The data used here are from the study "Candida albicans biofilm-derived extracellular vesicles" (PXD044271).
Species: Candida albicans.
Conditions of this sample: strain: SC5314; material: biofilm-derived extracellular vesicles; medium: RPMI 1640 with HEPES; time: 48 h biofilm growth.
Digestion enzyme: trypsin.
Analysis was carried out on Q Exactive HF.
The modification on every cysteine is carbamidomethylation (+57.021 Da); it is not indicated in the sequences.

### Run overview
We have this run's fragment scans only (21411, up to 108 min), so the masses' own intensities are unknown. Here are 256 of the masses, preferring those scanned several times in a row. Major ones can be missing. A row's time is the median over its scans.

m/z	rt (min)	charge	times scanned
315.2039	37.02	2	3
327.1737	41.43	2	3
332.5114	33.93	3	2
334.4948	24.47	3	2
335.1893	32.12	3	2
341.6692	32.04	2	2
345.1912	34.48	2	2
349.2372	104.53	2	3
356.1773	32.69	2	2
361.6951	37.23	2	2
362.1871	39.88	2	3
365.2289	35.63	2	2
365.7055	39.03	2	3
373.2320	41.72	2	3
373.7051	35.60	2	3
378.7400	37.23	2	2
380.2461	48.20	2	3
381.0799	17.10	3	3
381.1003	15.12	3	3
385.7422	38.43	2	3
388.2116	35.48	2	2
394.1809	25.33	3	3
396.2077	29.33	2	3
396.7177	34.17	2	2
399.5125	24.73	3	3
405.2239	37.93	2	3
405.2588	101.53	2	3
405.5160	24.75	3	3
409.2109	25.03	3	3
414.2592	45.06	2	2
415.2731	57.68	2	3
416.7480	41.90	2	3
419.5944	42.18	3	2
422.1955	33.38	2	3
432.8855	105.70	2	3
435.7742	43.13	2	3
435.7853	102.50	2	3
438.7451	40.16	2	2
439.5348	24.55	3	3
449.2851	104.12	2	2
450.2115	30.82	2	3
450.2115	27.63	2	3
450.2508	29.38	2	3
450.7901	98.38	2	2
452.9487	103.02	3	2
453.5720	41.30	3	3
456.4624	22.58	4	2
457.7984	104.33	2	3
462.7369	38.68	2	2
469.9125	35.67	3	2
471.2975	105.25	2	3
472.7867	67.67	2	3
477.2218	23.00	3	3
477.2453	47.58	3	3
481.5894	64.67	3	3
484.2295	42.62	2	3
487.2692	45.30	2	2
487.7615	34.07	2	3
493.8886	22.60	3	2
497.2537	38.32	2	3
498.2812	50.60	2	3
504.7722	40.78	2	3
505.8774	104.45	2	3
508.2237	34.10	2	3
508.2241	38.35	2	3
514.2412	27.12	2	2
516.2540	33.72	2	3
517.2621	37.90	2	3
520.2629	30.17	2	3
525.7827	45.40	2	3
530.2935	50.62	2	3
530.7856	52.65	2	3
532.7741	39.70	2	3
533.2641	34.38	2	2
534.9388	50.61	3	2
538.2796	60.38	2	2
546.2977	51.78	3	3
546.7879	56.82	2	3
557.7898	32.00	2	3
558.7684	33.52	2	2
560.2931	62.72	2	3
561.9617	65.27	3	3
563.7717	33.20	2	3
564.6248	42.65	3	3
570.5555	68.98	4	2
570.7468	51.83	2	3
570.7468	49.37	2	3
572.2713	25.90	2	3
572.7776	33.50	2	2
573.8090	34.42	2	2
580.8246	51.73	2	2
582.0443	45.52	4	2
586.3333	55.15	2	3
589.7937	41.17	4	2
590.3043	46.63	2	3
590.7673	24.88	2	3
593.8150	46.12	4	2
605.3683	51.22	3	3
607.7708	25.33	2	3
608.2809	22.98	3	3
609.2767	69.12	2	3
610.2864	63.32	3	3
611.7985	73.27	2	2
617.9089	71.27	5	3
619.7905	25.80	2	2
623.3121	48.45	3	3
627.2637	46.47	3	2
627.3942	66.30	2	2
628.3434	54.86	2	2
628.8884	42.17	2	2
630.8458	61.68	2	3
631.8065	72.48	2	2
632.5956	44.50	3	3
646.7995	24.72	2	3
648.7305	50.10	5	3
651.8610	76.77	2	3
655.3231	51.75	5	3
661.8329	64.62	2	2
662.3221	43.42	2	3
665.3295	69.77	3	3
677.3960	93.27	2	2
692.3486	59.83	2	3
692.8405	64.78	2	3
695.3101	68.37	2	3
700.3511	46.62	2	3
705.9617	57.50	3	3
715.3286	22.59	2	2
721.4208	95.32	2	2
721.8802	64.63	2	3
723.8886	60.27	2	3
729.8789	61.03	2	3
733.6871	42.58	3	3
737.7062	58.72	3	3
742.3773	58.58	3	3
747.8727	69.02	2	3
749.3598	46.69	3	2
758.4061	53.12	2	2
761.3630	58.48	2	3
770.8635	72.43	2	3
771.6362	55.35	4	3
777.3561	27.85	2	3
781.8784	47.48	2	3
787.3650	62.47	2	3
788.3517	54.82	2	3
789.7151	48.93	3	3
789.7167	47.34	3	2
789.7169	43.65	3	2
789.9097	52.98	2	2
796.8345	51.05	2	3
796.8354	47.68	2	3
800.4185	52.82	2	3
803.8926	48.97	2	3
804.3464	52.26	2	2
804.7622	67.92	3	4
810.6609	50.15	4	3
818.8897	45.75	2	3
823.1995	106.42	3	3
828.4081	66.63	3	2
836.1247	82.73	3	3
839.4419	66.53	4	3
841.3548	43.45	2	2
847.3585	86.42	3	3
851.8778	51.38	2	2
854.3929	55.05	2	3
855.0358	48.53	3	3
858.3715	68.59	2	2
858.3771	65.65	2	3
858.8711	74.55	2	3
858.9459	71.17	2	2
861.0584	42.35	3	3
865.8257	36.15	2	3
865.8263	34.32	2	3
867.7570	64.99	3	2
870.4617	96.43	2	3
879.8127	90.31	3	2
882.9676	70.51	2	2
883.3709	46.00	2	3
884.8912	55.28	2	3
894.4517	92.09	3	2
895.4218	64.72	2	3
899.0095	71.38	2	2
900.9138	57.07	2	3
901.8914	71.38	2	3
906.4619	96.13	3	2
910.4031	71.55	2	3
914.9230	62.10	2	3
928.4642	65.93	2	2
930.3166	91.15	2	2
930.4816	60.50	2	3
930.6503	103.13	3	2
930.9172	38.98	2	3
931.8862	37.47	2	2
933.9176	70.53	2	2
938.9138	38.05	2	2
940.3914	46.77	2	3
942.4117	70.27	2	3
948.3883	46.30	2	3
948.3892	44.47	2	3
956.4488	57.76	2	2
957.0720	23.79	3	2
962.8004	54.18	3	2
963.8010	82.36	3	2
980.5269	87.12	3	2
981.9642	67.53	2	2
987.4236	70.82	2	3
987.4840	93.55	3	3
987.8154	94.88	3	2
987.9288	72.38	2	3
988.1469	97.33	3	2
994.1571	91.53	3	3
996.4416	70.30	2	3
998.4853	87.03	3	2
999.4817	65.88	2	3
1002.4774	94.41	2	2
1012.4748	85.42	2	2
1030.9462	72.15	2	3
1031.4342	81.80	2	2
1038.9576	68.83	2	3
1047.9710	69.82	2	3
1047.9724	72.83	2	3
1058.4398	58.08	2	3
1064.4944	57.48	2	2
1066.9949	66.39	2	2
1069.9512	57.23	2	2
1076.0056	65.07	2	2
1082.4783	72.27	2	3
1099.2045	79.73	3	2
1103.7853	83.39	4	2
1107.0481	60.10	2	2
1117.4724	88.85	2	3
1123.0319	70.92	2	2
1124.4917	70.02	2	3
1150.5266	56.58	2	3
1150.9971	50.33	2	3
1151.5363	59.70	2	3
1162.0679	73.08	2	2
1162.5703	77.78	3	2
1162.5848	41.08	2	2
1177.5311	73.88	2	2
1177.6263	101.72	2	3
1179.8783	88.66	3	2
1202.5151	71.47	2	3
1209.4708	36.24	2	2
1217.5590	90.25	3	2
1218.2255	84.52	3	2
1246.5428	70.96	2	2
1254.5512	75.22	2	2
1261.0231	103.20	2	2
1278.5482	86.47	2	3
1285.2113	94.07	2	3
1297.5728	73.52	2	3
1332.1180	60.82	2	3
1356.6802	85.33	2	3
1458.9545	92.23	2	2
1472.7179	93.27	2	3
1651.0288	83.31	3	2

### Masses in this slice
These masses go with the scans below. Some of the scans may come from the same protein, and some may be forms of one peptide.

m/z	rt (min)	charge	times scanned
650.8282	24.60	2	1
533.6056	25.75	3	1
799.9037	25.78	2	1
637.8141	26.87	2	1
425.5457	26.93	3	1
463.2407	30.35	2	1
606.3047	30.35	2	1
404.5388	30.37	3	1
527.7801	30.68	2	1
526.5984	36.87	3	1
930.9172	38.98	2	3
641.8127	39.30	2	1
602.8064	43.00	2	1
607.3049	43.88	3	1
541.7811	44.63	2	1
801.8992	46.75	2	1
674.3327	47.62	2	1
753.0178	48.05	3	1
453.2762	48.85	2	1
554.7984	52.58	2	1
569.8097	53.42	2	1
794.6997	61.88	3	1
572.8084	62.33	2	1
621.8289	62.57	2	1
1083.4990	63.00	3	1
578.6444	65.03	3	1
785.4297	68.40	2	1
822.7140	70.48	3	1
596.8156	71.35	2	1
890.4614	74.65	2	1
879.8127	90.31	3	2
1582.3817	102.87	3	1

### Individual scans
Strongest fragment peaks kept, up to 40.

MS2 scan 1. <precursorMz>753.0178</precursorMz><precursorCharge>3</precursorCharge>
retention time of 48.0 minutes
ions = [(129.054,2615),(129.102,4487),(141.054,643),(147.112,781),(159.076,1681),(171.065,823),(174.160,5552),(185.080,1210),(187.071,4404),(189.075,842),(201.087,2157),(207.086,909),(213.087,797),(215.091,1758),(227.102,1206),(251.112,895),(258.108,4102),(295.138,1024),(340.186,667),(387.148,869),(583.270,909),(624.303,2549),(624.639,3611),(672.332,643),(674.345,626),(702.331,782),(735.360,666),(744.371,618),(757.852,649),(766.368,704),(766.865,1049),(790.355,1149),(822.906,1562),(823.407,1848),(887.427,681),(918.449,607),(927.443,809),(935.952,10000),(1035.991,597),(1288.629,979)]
Potential peptides: {"DAAEPEIQDGEALKGDDNIEK": "high"}
Protein: Slk19p (KER1, Q5ADT0)
What each peak is: y1-H2O (129.102) | y1 (147.112) | a2 (159.076) | b2 (187.071) | int(AE) (201.087) | int(EP) (227.102) | b3 (258.108) | int(PEI) (340.186) | b4 (387.148) | int(PEIQD) (583.270) | y13(2+) (702.331) | y14-NH3(2+) (757.852) | y14(2+) (766.368) | y14(2+) 13C (766.865) | y7 (790.355) | y15(2+) (822.906) | y15(2+) 13C (823.407) | y16(2+) (887.427) | y8 (918.449) | y17-NH3(2+) (927.443) | y17(2+) (935.952) | y19(2+) (1035.991) | y12 (1288.629)

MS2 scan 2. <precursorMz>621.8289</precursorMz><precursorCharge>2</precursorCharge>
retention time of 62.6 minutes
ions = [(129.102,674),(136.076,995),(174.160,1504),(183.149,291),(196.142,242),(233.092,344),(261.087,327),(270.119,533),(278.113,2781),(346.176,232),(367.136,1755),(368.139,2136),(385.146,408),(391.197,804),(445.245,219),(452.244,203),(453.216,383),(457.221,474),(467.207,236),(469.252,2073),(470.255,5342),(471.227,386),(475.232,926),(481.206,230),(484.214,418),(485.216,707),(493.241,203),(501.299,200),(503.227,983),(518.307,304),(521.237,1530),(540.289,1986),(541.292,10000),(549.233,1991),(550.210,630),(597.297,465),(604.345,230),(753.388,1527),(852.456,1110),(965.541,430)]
Potential peptides: {"YNIVGVIVDHN": "high"}
Protein: Cytochrome b5 heme-binding domain-containing protein (ECS2, A0A1D8PHE5)
What each peak is: imm(Y) (136.076) | b2-NH3 (261.087) | y2 (270.119) | b2 (278.113) | y3-H2O (367.136) | y3 (385.146) | b3 (391.197) | y4 (484.214) | y5 (597.297) | y7 (753.388) | y8 (852.456) | y9 (965.541)

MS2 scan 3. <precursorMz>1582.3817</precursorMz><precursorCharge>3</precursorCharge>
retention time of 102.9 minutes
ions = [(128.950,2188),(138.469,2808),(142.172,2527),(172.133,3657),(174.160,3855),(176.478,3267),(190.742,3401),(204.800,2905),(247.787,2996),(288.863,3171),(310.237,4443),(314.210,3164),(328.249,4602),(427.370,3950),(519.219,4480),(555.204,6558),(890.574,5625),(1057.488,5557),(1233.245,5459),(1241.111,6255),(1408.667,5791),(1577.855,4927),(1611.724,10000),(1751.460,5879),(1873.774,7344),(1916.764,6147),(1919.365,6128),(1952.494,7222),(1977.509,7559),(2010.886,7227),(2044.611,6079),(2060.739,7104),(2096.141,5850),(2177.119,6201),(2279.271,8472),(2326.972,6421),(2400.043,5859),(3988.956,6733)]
Potential peptides: unidentified

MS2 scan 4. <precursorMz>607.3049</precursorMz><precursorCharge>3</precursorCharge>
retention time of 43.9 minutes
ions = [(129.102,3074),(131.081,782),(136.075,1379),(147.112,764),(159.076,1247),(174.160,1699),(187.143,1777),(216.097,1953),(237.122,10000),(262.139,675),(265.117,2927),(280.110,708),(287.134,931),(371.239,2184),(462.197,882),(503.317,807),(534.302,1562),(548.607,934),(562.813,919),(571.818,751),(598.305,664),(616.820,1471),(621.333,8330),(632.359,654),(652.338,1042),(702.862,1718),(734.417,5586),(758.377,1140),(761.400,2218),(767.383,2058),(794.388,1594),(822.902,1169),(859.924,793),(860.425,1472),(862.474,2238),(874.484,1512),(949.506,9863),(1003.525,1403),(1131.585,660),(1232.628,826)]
Potential peptides: {"TGQETATQEIEELKDK": "high"}
Protein: Slk19p (KER1, Q5ADT0)
What each peak is: y1-H2O (129.102) | a2 (131.081) | y1 (147.112) | b2 (159.076) | y2 (262.139) | b3 (287.134) | y4 (503.317) | y10(2+) (616.820) | y5 (632.359) | y11(2+) (652.338) | y12(2+) (702.862) | y13-H2O(2+) (758.377) | y6 (761.400) | y13(2+) (767.383) | y14-NH3(2+) (822.902) | y15(2+) (859.924) | y15(2+) 13C (860.425) | y7 (874.484) | y8 (1003.525) | y9 (1131.585) | y10 (1232.628)

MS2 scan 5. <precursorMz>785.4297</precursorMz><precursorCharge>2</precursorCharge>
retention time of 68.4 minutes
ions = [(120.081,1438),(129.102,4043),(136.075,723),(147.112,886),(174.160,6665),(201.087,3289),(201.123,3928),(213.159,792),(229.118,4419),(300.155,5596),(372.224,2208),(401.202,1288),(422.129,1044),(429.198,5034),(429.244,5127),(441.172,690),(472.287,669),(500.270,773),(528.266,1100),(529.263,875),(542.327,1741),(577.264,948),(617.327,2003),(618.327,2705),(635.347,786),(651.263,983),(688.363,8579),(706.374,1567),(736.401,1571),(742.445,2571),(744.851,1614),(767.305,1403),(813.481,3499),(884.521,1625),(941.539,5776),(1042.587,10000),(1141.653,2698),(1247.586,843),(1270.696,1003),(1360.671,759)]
Potential peptides: {"DLAEVTGAASLIGPGAK": "high"}
Protein: Cytochrome c oxidase subunit 4, mitochondrial (COX4, Q5ALV5)
What each peak is: y1-H2O (129.102) | y1 (147.112) | int(AE) (201.087) | a2 (201.123) | b2 (229.118) | b3 (300.155) | y4 (372.224) | a4 (401.202) | b4 (429.198) | y5 (429.244) | a5 (500.270) | b5 (528.266) | y6 (542.327) | y8 (742.445) | y9 (813.481) | y10 (884.521) | y11 (941.539) | y12 (1042.587) | y13 (1141.653) | y14 (1270.696)

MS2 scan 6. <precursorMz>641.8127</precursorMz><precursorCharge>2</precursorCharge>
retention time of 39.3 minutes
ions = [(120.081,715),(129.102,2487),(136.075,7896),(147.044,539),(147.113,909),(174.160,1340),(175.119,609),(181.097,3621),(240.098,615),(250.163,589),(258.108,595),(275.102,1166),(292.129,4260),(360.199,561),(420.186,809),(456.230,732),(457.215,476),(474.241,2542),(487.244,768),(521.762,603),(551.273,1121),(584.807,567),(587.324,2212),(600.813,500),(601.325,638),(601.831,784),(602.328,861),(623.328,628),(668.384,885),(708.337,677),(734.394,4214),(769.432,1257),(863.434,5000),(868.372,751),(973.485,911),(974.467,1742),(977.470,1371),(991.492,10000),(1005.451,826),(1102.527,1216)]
Potential peptides: {"YQQEFINNAR": "high"}
Protein: V-type proton ATPase subunit C (VMA5, Q5A2U9)
What each peak is: imm(F) (120.081) | imm(Y) (136.075) | y1 (175.119) | int(QE-H2O) (240.098) | int(QE) (258.108) | b2-NH3 (275.102) | b2 (292.129) | y3 (360.199) | b3 (420.186) | y4-H2O (456.230) | y4-NH3 (457.215) | y4 (474.241) | y8-H2O(2+) (487.244) | y9-H2O(2+) (551.273) | y5 (587.324) | y6 (734.394) | y7 (863.434) | y8-H2O (973.485) | y8-NH3 (974.467) | y8 (991.492) | y9-NH3 (1102.527)

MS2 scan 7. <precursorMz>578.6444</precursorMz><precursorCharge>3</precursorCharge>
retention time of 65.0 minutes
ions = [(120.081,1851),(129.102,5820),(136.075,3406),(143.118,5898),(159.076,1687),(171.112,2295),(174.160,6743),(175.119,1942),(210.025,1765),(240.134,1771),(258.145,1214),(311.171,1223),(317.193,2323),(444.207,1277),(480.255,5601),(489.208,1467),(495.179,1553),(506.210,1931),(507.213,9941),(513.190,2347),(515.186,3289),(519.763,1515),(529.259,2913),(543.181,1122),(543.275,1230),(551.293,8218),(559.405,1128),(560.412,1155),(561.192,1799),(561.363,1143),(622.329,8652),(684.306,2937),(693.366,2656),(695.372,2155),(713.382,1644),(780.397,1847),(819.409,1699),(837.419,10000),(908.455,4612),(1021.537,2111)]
Potential peptides: {"GLSAEVGVLAGSAAAYAAR": "high"}
Protein: Slk19p (KER1, Q5ADT0)
What each peak is: imm(Y) (136.075) | a2 (143.118) | int(SA) (159.076) | b2 (171.112) | y1 (175.119) | b3-H2O (240.134) | b3 (258.145) | b4-H2O (311.171) | y3 (317.193) | y4 (480.255) | y5 (551.293) | y6 (622.329) | y7 (693.366) | b8-H2O (695.372) | b8 (713.382) | y8 (780.397) | y9-H2O (819.409) | y9 (837.419) | y10 (908.455) | y11 (1021.537)

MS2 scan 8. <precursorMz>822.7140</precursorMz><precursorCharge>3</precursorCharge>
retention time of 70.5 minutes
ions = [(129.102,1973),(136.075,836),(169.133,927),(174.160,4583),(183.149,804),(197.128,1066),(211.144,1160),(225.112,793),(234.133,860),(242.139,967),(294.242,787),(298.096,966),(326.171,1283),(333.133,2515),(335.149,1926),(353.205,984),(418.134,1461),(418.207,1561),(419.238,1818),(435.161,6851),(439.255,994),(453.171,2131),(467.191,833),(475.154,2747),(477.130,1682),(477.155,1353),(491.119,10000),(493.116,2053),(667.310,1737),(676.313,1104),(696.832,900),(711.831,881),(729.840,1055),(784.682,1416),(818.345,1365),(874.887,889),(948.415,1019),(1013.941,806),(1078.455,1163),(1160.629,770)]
Potential peptides: {"LPVEMFIATESDYEKEFCEK picked at isotope +1": "fairly high"}
Protein: Alpha-1,2-mannosyltransferase MNN2 (MNN2, Q59WF4)
What each peak is: y1-H2O (129.102) | imm(Y) (136.075) | a2 (183.149) | b2 (211.144) | b4 (439.255) | y19(3+) (784.682) | y13(2+) (818.345) | y14(2+) (874.887) | y15(2+) (948.415) | y16(2+) (1013.941) | y17(2+) (1078.455)

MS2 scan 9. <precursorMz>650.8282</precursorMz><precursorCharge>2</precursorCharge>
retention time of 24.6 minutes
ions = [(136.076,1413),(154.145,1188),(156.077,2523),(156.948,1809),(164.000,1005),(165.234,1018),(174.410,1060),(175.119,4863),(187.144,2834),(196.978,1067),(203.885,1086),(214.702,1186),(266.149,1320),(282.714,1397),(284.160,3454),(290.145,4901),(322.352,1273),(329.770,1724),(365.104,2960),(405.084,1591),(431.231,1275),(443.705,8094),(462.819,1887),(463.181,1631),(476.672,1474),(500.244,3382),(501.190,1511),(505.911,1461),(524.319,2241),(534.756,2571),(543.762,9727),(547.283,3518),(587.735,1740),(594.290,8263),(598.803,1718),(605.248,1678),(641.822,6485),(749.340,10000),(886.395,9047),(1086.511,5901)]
Potential peptides: {"LTSLHSDKEDR": "high"}
Protein: Slk19p (KER1, Q5ADT0)
What each peak is: y1 (175.119) | a2 (187.144) | b3-H2O (284.160) | y2 (290.145) | y7(2+) (443.705) | y8(2+) (500.244) | y9-H2O(2+) (534.756) | y9(2+) (543.762) | y4 (547.283) | y10(2+) (594.290) | parent-H2O(2+) (641.822) | y6 (749.340) | y7 (886.395) | y9 (1086.511)

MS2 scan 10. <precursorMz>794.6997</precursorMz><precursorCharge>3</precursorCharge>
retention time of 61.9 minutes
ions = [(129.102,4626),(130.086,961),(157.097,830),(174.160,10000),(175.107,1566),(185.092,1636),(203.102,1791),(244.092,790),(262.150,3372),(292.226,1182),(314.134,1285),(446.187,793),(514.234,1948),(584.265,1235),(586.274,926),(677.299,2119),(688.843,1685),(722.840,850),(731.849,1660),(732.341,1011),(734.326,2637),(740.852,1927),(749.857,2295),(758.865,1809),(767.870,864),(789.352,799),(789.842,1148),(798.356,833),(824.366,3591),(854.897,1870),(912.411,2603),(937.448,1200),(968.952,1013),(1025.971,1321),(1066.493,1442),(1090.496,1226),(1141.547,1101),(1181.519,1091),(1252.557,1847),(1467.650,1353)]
Potential peptides: {"TTENLDLQSQADEIFYHDSR": "high"}
Protein: Amino acid permease/ SLC12A domain-containing protein (CAALFM_C700630CA, A0A1D8PQM7)
What each peak is: a2 (175.107) | b2-H2O (185.092) | b2 (203.102) | int(EN) (244.092) | y2 (262.150) | b3-H2O (314.134) | b4 (446.187) | y4 (514.234) | y5 (677.299) | y12(2+) (734.326) | y13-H2O(2+) (789.352) | y13-NH3(2+) (789.842) | y13(2+) (798.356) | y6 (824.366) | y14(2+) (854.897) | y15(2+) (912.411) | y7 (937.448) | y16(2+) (968.952) | y17(2+) (1025.971) | y8 (1066.493) | y18(2+) (1090.496) | y9 (1181.519) | y10 (1252.557) | y12 (1467.650)

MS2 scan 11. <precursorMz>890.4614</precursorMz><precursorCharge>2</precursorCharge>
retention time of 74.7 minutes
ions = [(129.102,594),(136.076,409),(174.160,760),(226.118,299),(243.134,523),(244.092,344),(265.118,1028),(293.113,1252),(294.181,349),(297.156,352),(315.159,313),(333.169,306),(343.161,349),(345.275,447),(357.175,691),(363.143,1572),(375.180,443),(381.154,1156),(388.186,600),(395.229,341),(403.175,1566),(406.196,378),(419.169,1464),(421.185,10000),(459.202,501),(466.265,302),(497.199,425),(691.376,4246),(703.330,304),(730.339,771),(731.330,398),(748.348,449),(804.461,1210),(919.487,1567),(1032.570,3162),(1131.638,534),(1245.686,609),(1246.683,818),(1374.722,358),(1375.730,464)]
Potential peptides: {"EYLENVLDIPQATFK": "high"}
Protein: Alpha-1,2-mannosyltransferase MNN2 (MNN2, Q59WF4)
What each peak is: y1-H2O (129.102) | imm(Y) (136.076) | int(PQ) (226.118) | int(LE) (243.134) | int(EN) (244.092) | a2 (265.118) | b2 (293.113) | y2 (294.181) | int(PQA) (297.156) | int(ENV) (343.161) | int(LEN) (357.175) | b3-H2O (388.186) | y3 (395.229) | b3 (406.196) | y4 (466.265) | y6 (691.376) | b6-H2O (730.339) | b6-NH3 (731.330) | b6 (748.348) | y7 (804.461) | y8 (919.487) | y9 (1032.570) | y10 (1131.638) | y11 (1245.686) | y11 13C (1246.683) | y12 (1374.722) | y12 13C (1375.730)

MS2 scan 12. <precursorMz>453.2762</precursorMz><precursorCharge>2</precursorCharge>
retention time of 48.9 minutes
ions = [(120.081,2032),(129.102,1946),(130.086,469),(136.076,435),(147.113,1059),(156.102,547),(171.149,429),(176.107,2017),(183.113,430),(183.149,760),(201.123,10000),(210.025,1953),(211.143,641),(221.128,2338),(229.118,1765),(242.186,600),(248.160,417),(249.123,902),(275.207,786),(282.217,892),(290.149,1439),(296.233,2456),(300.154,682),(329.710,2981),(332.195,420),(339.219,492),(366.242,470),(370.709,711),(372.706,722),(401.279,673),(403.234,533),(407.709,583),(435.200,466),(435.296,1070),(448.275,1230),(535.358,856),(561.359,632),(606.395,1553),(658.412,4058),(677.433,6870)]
Potential peptides: {"DIAAFLKK": "high"}
Protein: Dynein light chain (CAALFM_C201440CA, A0A1D8PGE0)
What each peak is: imm(F) (120.081) | y1-H2O (129.102) | y1-NH3 (130.086) | y1 (147.113) | a2 (201.123) | b2 (229.118) | int(LK) (242.186) | y2 (275.207) | int(AAF) (290.149) | b3 (300.154) | int(AFL) (332.195) | y6(2+) (339.219) | int(IAAF) (403.234) | y4 (535.358) | y5 (606.395) | y6 (677.433)

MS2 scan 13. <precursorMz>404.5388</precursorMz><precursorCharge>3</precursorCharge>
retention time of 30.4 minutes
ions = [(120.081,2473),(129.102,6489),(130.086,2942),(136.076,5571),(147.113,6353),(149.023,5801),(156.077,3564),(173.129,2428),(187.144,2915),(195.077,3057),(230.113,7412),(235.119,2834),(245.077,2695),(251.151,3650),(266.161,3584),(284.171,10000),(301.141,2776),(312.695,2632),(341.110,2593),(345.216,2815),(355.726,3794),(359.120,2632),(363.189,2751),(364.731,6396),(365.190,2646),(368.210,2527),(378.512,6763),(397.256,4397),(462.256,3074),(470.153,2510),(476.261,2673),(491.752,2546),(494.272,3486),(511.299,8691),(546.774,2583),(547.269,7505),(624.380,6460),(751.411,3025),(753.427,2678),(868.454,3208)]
Potential peptides: {"TQNDELNIHK": "high"}
Protein: Amino acid permease/ SLC12A domain-containing protein (CAALFM_C700630CA, A0A1D8PQM7)
What each peak is: y1-H2O (129.102) | y1-NH3 (130.086) | y1 (147.113) | b2 (230.113) | int(DE) (245.077) | int(IH) (251.151) | y2-H2O (266.161) | y2 (284.171) | y5(2+) (312.695) | int(NDE-H2O) (341.110) | int(NDE) (359.120) | int(NIH) (365.190) | y6-H2O(2+) (368.210) | y3 (397.256) | y8(2+) (491.752) | y4-NH3 (494.272) | y4 (511.299) | y9-H2O(2+) (546.774) | y9-NH3(2+) (547.269) | y5 (624.380) | y6 (753.427) | y7 (868.454)

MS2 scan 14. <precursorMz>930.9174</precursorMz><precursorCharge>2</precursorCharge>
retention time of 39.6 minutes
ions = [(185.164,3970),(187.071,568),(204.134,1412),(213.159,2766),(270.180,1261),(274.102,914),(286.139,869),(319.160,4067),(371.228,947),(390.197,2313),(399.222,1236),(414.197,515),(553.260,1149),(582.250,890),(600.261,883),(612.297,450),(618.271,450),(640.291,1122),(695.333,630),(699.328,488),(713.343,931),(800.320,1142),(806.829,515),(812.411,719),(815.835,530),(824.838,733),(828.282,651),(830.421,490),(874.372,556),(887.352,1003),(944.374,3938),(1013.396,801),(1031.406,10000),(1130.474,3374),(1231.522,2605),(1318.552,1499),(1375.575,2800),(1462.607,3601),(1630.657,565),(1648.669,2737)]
Potential peptides: unidentified

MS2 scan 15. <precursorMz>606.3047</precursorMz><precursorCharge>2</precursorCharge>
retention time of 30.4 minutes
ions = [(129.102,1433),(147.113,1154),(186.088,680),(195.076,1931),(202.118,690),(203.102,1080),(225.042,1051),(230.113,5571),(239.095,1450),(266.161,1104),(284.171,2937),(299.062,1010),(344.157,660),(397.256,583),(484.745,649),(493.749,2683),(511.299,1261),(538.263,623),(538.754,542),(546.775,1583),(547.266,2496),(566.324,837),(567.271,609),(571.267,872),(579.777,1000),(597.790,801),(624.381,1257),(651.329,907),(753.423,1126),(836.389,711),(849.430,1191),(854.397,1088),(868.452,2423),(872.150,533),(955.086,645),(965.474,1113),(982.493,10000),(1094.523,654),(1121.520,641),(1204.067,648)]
Same neutral mass as scan 13, in a different charge state and at about the same time. The peaks in common include scan 13's b2, y1, y2, y3, y4, y5, y6 and y7.
Potential peptides: {"TQNDELNIHK": "high"}
Protein: Amino acid permease/ SLC12A domain-containing protein (CAALFM_C700630CA, A0A1D8PQM7)
What each peak is: y1-H2O (129.102) | y1 (147.113) | a2 (202.118) | b2 (230.113) | y2-H2O (266.161) | y2 (284.171) | b3 (344.157) | y3 (397.256) | y4 (511.299) | y9-H2O(2+) (546.775) | y9-NH3(2+) (547.266) | parent-NH3(2+) (597.790) | y5 (624.381) | y6 (753.423) | y7 (868.452) | y8-NH3 (965.474) | y8 (982.493)

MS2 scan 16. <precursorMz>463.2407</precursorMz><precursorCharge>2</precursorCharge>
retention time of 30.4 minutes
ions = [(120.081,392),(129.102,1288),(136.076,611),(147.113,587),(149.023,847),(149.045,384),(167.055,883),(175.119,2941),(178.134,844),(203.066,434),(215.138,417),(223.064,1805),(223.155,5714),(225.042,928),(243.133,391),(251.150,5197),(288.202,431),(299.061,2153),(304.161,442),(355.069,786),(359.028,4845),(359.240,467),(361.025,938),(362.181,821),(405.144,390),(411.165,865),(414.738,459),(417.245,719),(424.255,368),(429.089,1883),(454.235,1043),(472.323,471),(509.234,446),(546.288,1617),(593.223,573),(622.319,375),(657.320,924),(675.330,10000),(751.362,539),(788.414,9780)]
Potential peptides: {"HLEELER": "high"}
Protein: Slk19p (KER1, Q5ADT0)
What each peak is: y1 (175.119) | int(LE-CO) (215.138) | a2 (223.155) | int(LE) (243.133) | b2 (251.150) | y2 (304.161) | b3-H2O (362.181) | y3 (417.245) | parent-H2O(2+) (454.235) | b4 (509.234) | y4 (546.288) | b5 (622.319) | y5-H2O (657.320) | y5 (675.330) | b6 (751.362) | y6 (788.414)

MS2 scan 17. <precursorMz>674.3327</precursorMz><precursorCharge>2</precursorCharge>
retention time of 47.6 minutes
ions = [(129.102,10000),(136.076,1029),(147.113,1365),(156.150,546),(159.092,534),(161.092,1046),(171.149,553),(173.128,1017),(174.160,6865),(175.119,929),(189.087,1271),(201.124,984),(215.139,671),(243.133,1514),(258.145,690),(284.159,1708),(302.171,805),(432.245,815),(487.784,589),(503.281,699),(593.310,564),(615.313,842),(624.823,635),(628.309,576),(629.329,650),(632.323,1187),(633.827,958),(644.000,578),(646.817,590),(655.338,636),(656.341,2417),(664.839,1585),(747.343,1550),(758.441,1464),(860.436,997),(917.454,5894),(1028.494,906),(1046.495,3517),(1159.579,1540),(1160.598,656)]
Potential peptides: {"TSLEGLDEAGVEK": "high"}
Protein: Ribosomal protein/NADH dehydrogenase domain-containing protein (CAALFM_C701160CA, A0A1D8PQU3)
What each peak is: y1-H2O (129.102) | y1 (147.113) | a2 (161.092) | b2 (189.087) | y2-H2O (258.145) | b3-H2O (284.159) | b3 (302.171) | y4 (432.245) | y5 (503.281) | y6 (632.323) | y7 (747.343) | y8 (860.436) | y9 (917.454) | y10-H2O (1028.494) | y10 (1046.495) | y11 (1159.579)

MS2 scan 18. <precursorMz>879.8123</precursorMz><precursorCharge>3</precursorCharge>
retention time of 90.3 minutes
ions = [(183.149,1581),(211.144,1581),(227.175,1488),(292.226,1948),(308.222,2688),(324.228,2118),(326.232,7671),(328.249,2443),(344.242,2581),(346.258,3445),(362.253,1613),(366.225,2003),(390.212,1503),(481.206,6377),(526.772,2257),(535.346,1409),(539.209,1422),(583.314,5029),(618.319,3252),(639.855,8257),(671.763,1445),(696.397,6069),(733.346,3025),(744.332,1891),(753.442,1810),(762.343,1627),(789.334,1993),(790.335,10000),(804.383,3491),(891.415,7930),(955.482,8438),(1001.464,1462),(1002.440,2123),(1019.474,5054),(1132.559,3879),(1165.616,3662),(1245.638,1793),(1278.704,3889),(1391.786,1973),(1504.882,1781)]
Potential peptides: {"EVNRDVLEPILILLQSADSEVQR picked at isotope +1": "high"}
Protein: Vacuolar protein 8 (VAC8, Q59MN0)
What each peak is: int(PI-CO) (183.149) | int(PI) (211.144) | int(IL) (227.175) | int(PIL) (324.228) | b9(2+) (526.772) | b10(2+) (583.314) | y5 (618.319) | b11(2+) (639.855) | b12(2+) (696.397) | y6 (733.346) | y7 (804.383) | y8 (891.415) | b8 (955.482) | y9-H2O (1001.464) | y9-NH3 (1002.440) | y9 (1019.474) | y10 (1132.559) | b10 (1165.616) | y11 (1245.638) | b11 (1278.704) | b12 (1391.786) | b13 (1504.882)

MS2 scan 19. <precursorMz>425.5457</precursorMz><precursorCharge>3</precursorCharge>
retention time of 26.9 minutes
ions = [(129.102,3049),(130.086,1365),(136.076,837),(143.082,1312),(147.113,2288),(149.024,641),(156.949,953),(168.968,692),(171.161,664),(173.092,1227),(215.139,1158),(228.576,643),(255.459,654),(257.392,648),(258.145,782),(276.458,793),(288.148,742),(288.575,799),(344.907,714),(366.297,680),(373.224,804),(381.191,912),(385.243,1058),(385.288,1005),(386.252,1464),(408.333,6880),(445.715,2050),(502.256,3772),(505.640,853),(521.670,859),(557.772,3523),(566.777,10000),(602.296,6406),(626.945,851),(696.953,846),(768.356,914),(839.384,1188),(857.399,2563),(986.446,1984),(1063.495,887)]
Potential peptides: {"AAELEREEAEK": "high"}
Protein: Slk19p (KER1, Q5ADT0)
What each peak is: y1-H2O (129.102) | y1-NH3 (130.086) | b2 (143.082) | y1 (147.113) | y2-H2O (258.145) | y6(2+) (381.191) | y7(2+) (445.715) | y8(2+) (502.256) | y9-H2O(2+) (557.772) | y9(2+) (566.777) | y10(2+) (602.296)

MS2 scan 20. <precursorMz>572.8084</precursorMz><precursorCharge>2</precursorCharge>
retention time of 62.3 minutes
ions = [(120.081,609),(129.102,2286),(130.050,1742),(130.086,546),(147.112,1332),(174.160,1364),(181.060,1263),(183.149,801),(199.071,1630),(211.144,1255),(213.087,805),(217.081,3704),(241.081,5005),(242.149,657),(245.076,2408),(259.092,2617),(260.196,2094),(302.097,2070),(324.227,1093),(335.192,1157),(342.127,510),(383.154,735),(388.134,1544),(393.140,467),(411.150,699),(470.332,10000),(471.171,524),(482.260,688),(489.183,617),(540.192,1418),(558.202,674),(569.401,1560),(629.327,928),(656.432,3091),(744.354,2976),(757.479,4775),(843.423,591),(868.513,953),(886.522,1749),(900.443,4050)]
Potential peptides: {"[Acetyl]-SEETSVPILK": "high"}
Protein: Dynein light chain (CAALFM_C201440CA, A0A1D8PGE0)
What each peak is: y1-H2O (129.102) | b1 (130.050) | y1-NH3 (130.086) | y1 (147.112) | int(PI-CO) (183.149) | int(PI) (211.144) | b2-H2O (241.081) | b2 (259.092) | y2 (260.196) | int(PIL) (324.227) | b3 (388.134) | y4 (470.332) | b4-H2O (471.171) | b4 (489.183) | b5-H2O (558.202) | y5 (569.401) | y6 (656.432) | y7 (757.479) | y8-H2O (868.513) | y8 (886.522)
Further peaks fit a co-eluting peptide: DEGVDFFSTK/2 at m/z 572.76, with b2 (245.076) | b3 (302.097) | y3 (335.192) | y4 (482.260) | y5 (629.327) | y6 (744.354) | y7 (843.423) | y8 (900.443)

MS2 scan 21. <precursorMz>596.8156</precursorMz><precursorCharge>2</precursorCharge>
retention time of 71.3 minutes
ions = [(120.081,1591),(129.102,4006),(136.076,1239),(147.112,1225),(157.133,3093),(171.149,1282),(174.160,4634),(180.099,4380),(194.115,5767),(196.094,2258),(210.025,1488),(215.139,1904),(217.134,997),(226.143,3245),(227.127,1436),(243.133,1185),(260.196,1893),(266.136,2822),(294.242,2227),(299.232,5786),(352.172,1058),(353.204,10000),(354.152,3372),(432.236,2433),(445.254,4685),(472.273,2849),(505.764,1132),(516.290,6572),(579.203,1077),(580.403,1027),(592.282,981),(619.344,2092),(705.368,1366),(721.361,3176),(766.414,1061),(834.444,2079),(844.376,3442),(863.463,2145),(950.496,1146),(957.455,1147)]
Potential peptides: {"ELSPFFPDLK": "high"}
Protein: Beta-mannosyltransferase 1 (BMT1, Q5ADQ9)
What each peak is: imm(F) (120.081) | y1-H2O (129.102) | y1 (147.112) | a2 (215.139) | b2 (243.133) | y2 (260.196) | y7(2+) (432.236) | y4 (472.273) | y5 (619.344) | y6 (766.414) | y7 (863.463) | y8 (950.496)

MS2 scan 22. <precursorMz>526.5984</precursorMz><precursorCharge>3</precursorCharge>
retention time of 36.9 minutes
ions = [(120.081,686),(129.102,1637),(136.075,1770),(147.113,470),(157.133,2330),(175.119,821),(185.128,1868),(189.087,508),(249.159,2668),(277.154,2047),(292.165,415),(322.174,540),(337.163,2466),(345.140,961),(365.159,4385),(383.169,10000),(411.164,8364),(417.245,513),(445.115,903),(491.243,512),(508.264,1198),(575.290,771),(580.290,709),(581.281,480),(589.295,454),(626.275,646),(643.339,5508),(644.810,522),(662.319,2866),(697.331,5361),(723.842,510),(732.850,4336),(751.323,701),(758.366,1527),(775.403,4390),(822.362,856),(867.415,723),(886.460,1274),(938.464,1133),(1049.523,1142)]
Potential peptides: {"LASEQYKDPELER": "high"}
Protein: Slk19p (KER1, Q5ADT0)
What each peak is: imm(Y) (136.075) | a2 (157.133) | y1 (175.119) | b2 (185.128) | y5(2+) (322.174) | int(SEQ) (345.140) | y3 (417.245) | y9-H2O(2+) (580.290) | y9(2+) (589.295) | y5 (643.339) | y10-H2O(2+) (644.810) | y11(2+) (697.331) | y12-H2O(2+) (723.842) | y12(2+) (732.850) | y6 (758.366) | y7 (886.460) | y8 (1049.523)

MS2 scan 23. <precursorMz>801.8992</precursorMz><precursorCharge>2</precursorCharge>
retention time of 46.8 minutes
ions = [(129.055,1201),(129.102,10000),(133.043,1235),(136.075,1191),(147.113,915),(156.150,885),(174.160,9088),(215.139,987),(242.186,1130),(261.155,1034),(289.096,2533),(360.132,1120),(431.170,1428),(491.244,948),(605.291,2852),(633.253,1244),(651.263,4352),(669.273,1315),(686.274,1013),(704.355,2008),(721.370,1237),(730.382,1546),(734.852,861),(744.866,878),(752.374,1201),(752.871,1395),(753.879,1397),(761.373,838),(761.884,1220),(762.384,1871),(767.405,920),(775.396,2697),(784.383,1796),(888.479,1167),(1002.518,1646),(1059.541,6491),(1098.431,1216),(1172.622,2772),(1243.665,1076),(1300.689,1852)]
Potential peptides: {"AACGALGNLAVNTENK": "high"}
Protein: Vacuolar protein 8 (VAC8, Q59MN0)
What each peak is: y1-H2O (129.102) | imm(C(cam)) (133.043) | y1 (147.113) | y2 (261.155) | int(ACG) (289.096) | b4 (360.132) | b5 (431.170) | y4 (491.244) | y5 (605.291) | y6 (704.355) | y7 (775.396) | y8 (888.479) | y9 (1002.518) | y10 (1059.541) | y11 (1172.622) | y12 (1243.665) | y13 (1300.689)

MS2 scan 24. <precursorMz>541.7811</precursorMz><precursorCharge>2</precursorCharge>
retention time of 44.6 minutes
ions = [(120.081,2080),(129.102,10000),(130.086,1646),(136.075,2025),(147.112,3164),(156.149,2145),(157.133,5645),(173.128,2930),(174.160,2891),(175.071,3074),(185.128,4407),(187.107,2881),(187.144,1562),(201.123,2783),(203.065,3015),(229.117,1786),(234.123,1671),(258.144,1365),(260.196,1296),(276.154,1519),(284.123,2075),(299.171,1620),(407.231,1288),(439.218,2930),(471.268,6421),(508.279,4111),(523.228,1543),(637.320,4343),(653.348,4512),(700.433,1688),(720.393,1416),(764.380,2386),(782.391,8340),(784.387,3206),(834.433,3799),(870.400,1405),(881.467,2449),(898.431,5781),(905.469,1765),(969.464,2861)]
Potential peptides: {"LANFETM[Oxidation]IK": "high"}
Protein: Slk19p (KER1, Q5ADT0)
What each peak is: imm(F) (120.081) | y1-H2O (129.102) | y1-NH3 (130.086) | y1 (147.112) | a2 (157.133) | b2 (185.128) | y2 (260.196) | b3 (299.171) | y3 (407.231) | y4 (508.279) | y5 (637.320) | y6-CH4SO (720.393) | y6 (784.387) | y7-CH4SO (834.433) | y7 (898.431) | y8-CH4SO (905.469) | y8 (969.464)

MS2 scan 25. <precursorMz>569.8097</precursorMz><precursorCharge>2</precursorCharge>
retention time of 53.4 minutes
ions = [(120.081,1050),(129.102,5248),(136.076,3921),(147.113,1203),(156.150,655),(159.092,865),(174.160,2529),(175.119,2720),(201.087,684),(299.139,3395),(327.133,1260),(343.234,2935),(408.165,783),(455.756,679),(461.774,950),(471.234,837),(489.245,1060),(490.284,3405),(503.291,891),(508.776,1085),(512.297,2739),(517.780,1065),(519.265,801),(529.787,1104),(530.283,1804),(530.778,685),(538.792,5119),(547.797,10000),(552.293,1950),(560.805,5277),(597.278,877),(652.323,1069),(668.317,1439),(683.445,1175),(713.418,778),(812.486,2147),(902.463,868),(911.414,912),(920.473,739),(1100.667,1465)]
Potential peptides: {"YYEIAGVPVK": "medium"}
Protein: Alpha-1,2-mannosyltransferase MNN2 (MNN2, Q59WF4), if the peptide is right
What each peak is: y1-H2O (129.102) | imm(Y) (136.076) | y1 (147.113) | a2 (299.139) | b2 (327.133) | y3 (343.234) | parent-H2O(2+) (560.805) | y7 (683.445) | y8 (812.486)

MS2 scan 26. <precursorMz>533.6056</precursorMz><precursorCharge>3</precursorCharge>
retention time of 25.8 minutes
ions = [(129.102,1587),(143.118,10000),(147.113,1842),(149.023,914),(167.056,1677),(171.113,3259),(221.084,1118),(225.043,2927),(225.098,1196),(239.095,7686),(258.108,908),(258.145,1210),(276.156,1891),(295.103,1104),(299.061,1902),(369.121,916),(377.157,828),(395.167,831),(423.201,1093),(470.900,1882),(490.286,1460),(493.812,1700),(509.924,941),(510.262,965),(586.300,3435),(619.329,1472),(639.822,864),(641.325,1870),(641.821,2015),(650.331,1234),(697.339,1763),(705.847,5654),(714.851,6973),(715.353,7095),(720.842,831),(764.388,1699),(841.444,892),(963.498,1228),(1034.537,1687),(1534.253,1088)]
Potential peptides: {"AVEQHATDKETIEK": "high"}
Protein: Slk19p (KER1, Q5ADT0)
What each peak is: y1-H2O (129.102) | a2 (143.118) | y1 (147.113) | b2 (171.113) | int(EQ) (258.108) | y2-H2O (258.145) | y2 (276.156) | int(EQH-H2O) (377.157) | int(EQH) (395.167) | y4 (490.286) | y13(3+) (509.924) | y13(3+) 13C (510.262) | y10(2+) (586.300) | y5 (619.329) | y11-H2O(2+) (641.325) | y11-NH3(2+) (641.821) | y11(2+) (650.331) | y12-H2O(2+) (705.847) | y12(2+) (714.851) | y12(2+) 13C (715.353) | y13(2+) (764.388) | y8 (963.498) | y9 (1034.537)

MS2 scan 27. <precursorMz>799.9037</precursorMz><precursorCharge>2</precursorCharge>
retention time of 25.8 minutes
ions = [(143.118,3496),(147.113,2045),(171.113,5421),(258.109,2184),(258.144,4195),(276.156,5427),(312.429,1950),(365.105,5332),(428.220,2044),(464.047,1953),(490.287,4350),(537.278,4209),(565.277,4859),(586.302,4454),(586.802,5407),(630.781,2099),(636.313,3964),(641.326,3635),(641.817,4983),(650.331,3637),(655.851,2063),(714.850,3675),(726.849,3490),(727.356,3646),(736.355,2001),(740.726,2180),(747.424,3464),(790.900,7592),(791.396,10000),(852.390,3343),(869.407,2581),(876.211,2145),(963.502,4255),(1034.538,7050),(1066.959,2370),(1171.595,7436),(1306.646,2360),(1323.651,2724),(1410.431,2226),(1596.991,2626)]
The same neutral mass as scan 26, in a different charge state and at about the same time. Shared peaks include scan 26's y1, y2, y4, y8, y9, y10(2+), y11(2+) and y12(2+).
Potential peptides: {"AVEQHATDKETIEK": "high"}
Protein: Slk19p (KER1, Q5ADT0)
What each peak is: a2 (143.118) | y1 (147.113) | b2 (171.113) | int(EQ) (258.109) | y2-H2O (258.144) | y2 (276.156) | b4 (428.220) | y4 (490.287) | a5 (537.278) | b5 (565.277) | y10(2+) (586.302) | y10(2+) 13C (586.802) | b6 (636.313) | y11-H2O(2+) (641.326) | y11-NH3(2+) (641.817) | y11(2+) (650.331) | y12(2+) (714.850) | b13(2+) (726.849) | b13(2+) 13C (727.356) | y6 (747.424) | parent-H2O(2+) (790.900) | parent-NH3(2+) (791.396) | b8 (852.390) | y8 (963.502) | y9 (1034.538) | y10 (1171.595) | b12-NH3 (1306.646) | b12 (1323.651)

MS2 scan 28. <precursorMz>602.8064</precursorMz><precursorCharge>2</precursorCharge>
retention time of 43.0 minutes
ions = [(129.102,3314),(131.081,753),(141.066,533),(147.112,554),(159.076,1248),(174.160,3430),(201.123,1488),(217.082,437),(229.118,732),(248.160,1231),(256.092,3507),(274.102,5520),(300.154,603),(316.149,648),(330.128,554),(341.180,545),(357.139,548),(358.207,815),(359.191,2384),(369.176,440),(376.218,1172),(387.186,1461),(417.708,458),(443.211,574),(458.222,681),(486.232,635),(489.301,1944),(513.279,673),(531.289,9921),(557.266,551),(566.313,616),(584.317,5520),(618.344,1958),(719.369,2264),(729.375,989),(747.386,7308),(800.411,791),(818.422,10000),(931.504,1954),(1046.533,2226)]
Potential peptides: {"ASDLAEEIQTK": "high"}
Protein: Dynein light chain (CAALFM_C201440CA, A0A1D8PGE0)
What each peak is: y1-H2O (129.102) | a2 (131.081) | b2-H2O (141.066) | y1 (147.112) | b2 (159.076) | int(DL-CO) (201.123) | int(DL) (229.118) | y2 (248.160) | b3-H2O (256.092) | b3 (274.102) | int(DLA) (300.154) | int(SDL) (316.149) | int(AEE) (330.128) | y3-H2O (358.207) | y3-NH3 (359.191) | b4-H2O (369.176) | y3 (376.218) | b4 (387.186) | int(LAEE) (443.211) | b5 (458.222) | y4 (489.301) | y5 (618.344) | y6-H2O (729.375) | y6 (747.386) | y7-H2O (800.411) | y7 (818.422) | y8 (931.504) | y9 (1046.533)

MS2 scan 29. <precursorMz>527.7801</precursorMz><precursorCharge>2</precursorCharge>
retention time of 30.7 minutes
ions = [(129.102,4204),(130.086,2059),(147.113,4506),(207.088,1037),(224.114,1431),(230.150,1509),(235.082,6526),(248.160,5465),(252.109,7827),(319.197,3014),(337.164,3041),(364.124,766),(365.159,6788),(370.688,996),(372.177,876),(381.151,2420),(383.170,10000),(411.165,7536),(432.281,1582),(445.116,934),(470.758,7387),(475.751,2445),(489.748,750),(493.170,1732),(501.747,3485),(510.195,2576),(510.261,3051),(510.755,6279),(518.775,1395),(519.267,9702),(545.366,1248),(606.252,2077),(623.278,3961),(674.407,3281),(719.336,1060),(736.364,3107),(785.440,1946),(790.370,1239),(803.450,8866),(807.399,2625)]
Potential peptides: {"NHEELLATK": "high"}
Protein: Slk19p (KER1, Q5ADT0)
What each peak is: y1-H2O (129.102) | y1-NH3 (130.086) | y1 (147.113) | a2 (224.114) | y2-H2O (230.150) | b2-NH3 (235.082) | y2 (248.160) | b2 (252.109) | y3 (319.197) | b3-NH3 (364.124) | int(EEL) (372.177) | b3 (381.151) | y4 (432.281) | y8(2+) (470.758) | b4-NH3 (493.170) | b4 (510.195) | parent-H2O(2+) (518.775) | parent-NH3(2+) (519.267) | y5 (545.366) | b5-NH3 (606.252) | b5 (623.278) | y6 (674.407) | b6-NH3 (719.336) | b6 (736.364) | y7-H2O (785.440) | b7-NH3 (790.370) | y7 (803.450) | b7 (807.399)

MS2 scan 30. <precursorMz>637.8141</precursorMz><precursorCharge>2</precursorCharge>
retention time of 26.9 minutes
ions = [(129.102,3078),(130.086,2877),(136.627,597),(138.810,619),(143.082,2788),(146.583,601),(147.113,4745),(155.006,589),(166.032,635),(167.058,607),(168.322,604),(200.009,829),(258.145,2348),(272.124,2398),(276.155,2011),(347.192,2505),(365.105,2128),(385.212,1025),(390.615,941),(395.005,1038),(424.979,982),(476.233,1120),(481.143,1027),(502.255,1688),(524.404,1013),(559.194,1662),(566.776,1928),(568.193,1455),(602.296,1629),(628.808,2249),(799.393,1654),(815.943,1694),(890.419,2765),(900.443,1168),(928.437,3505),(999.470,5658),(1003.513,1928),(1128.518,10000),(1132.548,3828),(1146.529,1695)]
Same neutral mass as scan 19, in a different charge state and at about the same time. The peaks in common include scan 19's b2, y1, y8(2+), y9(2+) and y10(2+).
Potential peptides: {"AAELEREEAEK": "high"}
Protein: Slk19p (KER1, Q5ADT0)
What each peak is: y1-H2O (129.102) | y1-NH3 (130.086) | b2 (143.082) | y1 (147.113) | y2-H2O (258.145) | b3 (272.124) | y2 (276.155) | y3 (347.192) | b4 (385.212) | y4 (476.233) | y8(2+) (502.255) | y9(2+) (566.776) | y10(2+) (602.296) | parent-H2O(2+) (628.808) | b7 (799.393) | y7 (890.419) | a8 (900.443) | b8 (928.437) | b9 (999.470) | y8 (1003.513) | b10 (1128.518) | y9 (1132.548)

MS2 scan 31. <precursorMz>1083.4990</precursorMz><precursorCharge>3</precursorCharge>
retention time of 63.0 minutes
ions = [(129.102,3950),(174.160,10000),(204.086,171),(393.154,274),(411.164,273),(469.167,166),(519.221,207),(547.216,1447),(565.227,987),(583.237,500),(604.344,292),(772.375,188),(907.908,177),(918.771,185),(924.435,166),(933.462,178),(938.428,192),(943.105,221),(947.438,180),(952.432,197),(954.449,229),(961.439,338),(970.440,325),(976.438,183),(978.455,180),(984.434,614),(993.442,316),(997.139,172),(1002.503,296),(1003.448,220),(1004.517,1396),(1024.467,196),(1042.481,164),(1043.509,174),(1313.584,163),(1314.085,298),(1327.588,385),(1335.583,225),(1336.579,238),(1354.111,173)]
Potential peptides: not identified

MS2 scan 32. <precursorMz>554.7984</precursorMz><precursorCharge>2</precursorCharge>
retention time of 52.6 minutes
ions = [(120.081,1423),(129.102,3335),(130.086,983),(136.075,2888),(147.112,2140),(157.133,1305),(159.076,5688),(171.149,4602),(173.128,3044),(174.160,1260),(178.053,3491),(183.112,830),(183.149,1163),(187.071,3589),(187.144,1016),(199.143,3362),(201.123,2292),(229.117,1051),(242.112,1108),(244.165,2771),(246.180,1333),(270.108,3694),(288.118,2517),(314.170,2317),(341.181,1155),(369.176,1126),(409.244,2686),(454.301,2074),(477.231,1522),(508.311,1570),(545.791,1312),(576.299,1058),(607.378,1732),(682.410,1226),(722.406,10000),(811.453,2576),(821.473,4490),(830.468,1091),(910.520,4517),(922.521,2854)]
Potential peptides: {"DATVDVVYVK": "high"}
Protein: Beta-mannosyltransferase 1 (BMT1, Q5ADQ9)
What each peak is: y1-H2O (129.102) | y1-NH3 (130.086) | imm(Y) (136.075) | y1 (147.112) | a2 (159.076) | int(VV-CO) (171.149) | int(TV-CO) (173.128) | int(TV-H2O) (183.112) | b2 (187.071) | int(VV) (199.143) | int(TV) (201.123) | y2 (246.180) | b3-H2O (270.108) | b3 (288.118) | int(VDV) (314.170) | b4-H2O (369.176) | y3 (409.244) | int(DVVY) (477.231) | y4 (508.311) | parent-H2O(2+) (545.791) | y5 (607.378) | y6 (722.406) | y7 (821.473) | y8 (922.521)

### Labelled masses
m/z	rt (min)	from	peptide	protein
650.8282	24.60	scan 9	LTSLHSDKEDR	KER1
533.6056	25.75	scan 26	AVEQHATDKETIEK	KER1
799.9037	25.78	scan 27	AVEQHATDKETIEK	KER1
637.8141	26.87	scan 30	AAELEREEAEK	KER1
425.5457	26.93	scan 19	AAELEREEAEK	KER1
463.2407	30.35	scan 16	HLEELER	KER1
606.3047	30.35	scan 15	TQNDELNIHK	Amino acid permease/ SLC12A domain-containing protein (A0A1D8PQM7)
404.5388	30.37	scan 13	TQNDELNIHK	Amino acid permease/ SLC12A domain-containing protein (A0A1D8PQM7)
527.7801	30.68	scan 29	NHEELLATK	KER1
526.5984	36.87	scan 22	LASEQYKDPELER	KER1
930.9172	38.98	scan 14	no label	-
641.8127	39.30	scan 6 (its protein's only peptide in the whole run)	YQQEFINNAR	VMA5 (rests on one peptide)
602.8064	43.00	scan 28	ASDLAEEIQTK	Dynein light chain (A0A1D8PGE0)
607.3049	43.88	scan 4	TGQETATQEIEELKDK	KER1
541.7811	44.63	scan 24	LANFETM[Oxidation]IK	KER1
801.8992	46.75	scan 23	AACGALGNLAVNTENK	VAC8
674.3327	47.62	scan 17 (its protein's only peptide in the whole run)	TSLEGLDEAGVEK	Ribosomal protein/NADH dehydrogenase domain-containing protein (A0A1D8PQU3) (rests on one peptide)
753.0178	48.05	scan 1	DAAEPEIQDGEALKGDDNIEK	KER1
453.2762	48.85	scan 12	DIAAFLKK	Dynein light chain (A0A1D8PGE0)
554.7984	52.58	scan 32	DATVDVVYVK	BMT1
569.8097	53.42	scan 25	YYEIAGVPVK (uncertain)	MNN2, if the peptide is right
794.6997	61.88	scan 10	TTENLDLQSQADEIFYHDSR	Amino acid permease/ SLC12A domain-containing protein (A0A1D8PQM7)
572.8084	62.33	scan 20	[Acetyl]-SEETSVPILK	Dynein light chain (A0A1D8PGE0)
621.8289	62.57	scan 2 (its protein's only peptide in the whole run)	YNIVGVIVDHN	ECS2 (rests on one peptide)
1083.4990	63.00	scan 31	no label	-
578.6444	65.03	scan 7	GLSAEVGVLAGSAAAYAAR	KER1
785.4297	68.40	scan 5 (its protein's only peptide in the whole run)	DLAEVTGAASLIGPGAK	COX4 (rests on one peptide)
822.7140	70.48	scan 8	LPVEMFIATESDYEKEFCEK picked at isotope +1	MNN2
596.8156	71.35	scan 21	ELSPFFPDLK	BMT1
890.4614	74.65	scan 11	EYLENVLDIPQATFK	MNN2
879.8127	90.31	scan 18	EVNRDVLEPILILLQSADSEVQR picked at isotope +1	VAC8
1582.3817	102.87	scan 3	no label	-

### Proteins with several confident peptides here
- Scans 1, 4, 7, 9, 16, 19, 22, 24, 26, 27, 29 and 30: 10 peptides of Slk19p (KER1, Q5ADT0). These scans cover residues 206-226, 374-382, 413-435, 444-459, 532-561, 606-612, 742-752 and 809-821 of its 1197 residues.
- Scans 8 and 11: 2 peptides of Alpha-1,2-mannosyltransferase MNN2 (MNN2, Q59WF4). These scans cover residues 132-146 and 215-234 of its 597 residues. Scan 25 may belong here too.
- Scans 10, 13 and 15: 2 peptides of Amino acid permease/ SLC12A domain-containing protein (CAALFM_C700630CA, A0A1D8PQM7). These scans cover residues 6-15 and 27-46 of its 549 residues.
- Scans 12, 20 and 28: 3 peptides of Dynein light chain (CAALFM_C201440CA, A0A1D8PGE0). These scans cover residues 2-22 and 39-46 of its 91 residues.
- Scans 18 and 23: 2 peptides of Vacuolar protein 8 (VAC8, Q59MN0). These scans cover residues 83-121 of its 585 residues.
- Scans 21 and 32: 2 peptides of Beta-mannosyltransferase 1 (BMT1, Q5ADQ9). These scans cover residues 215-224 and 627-636 of its 684 residues.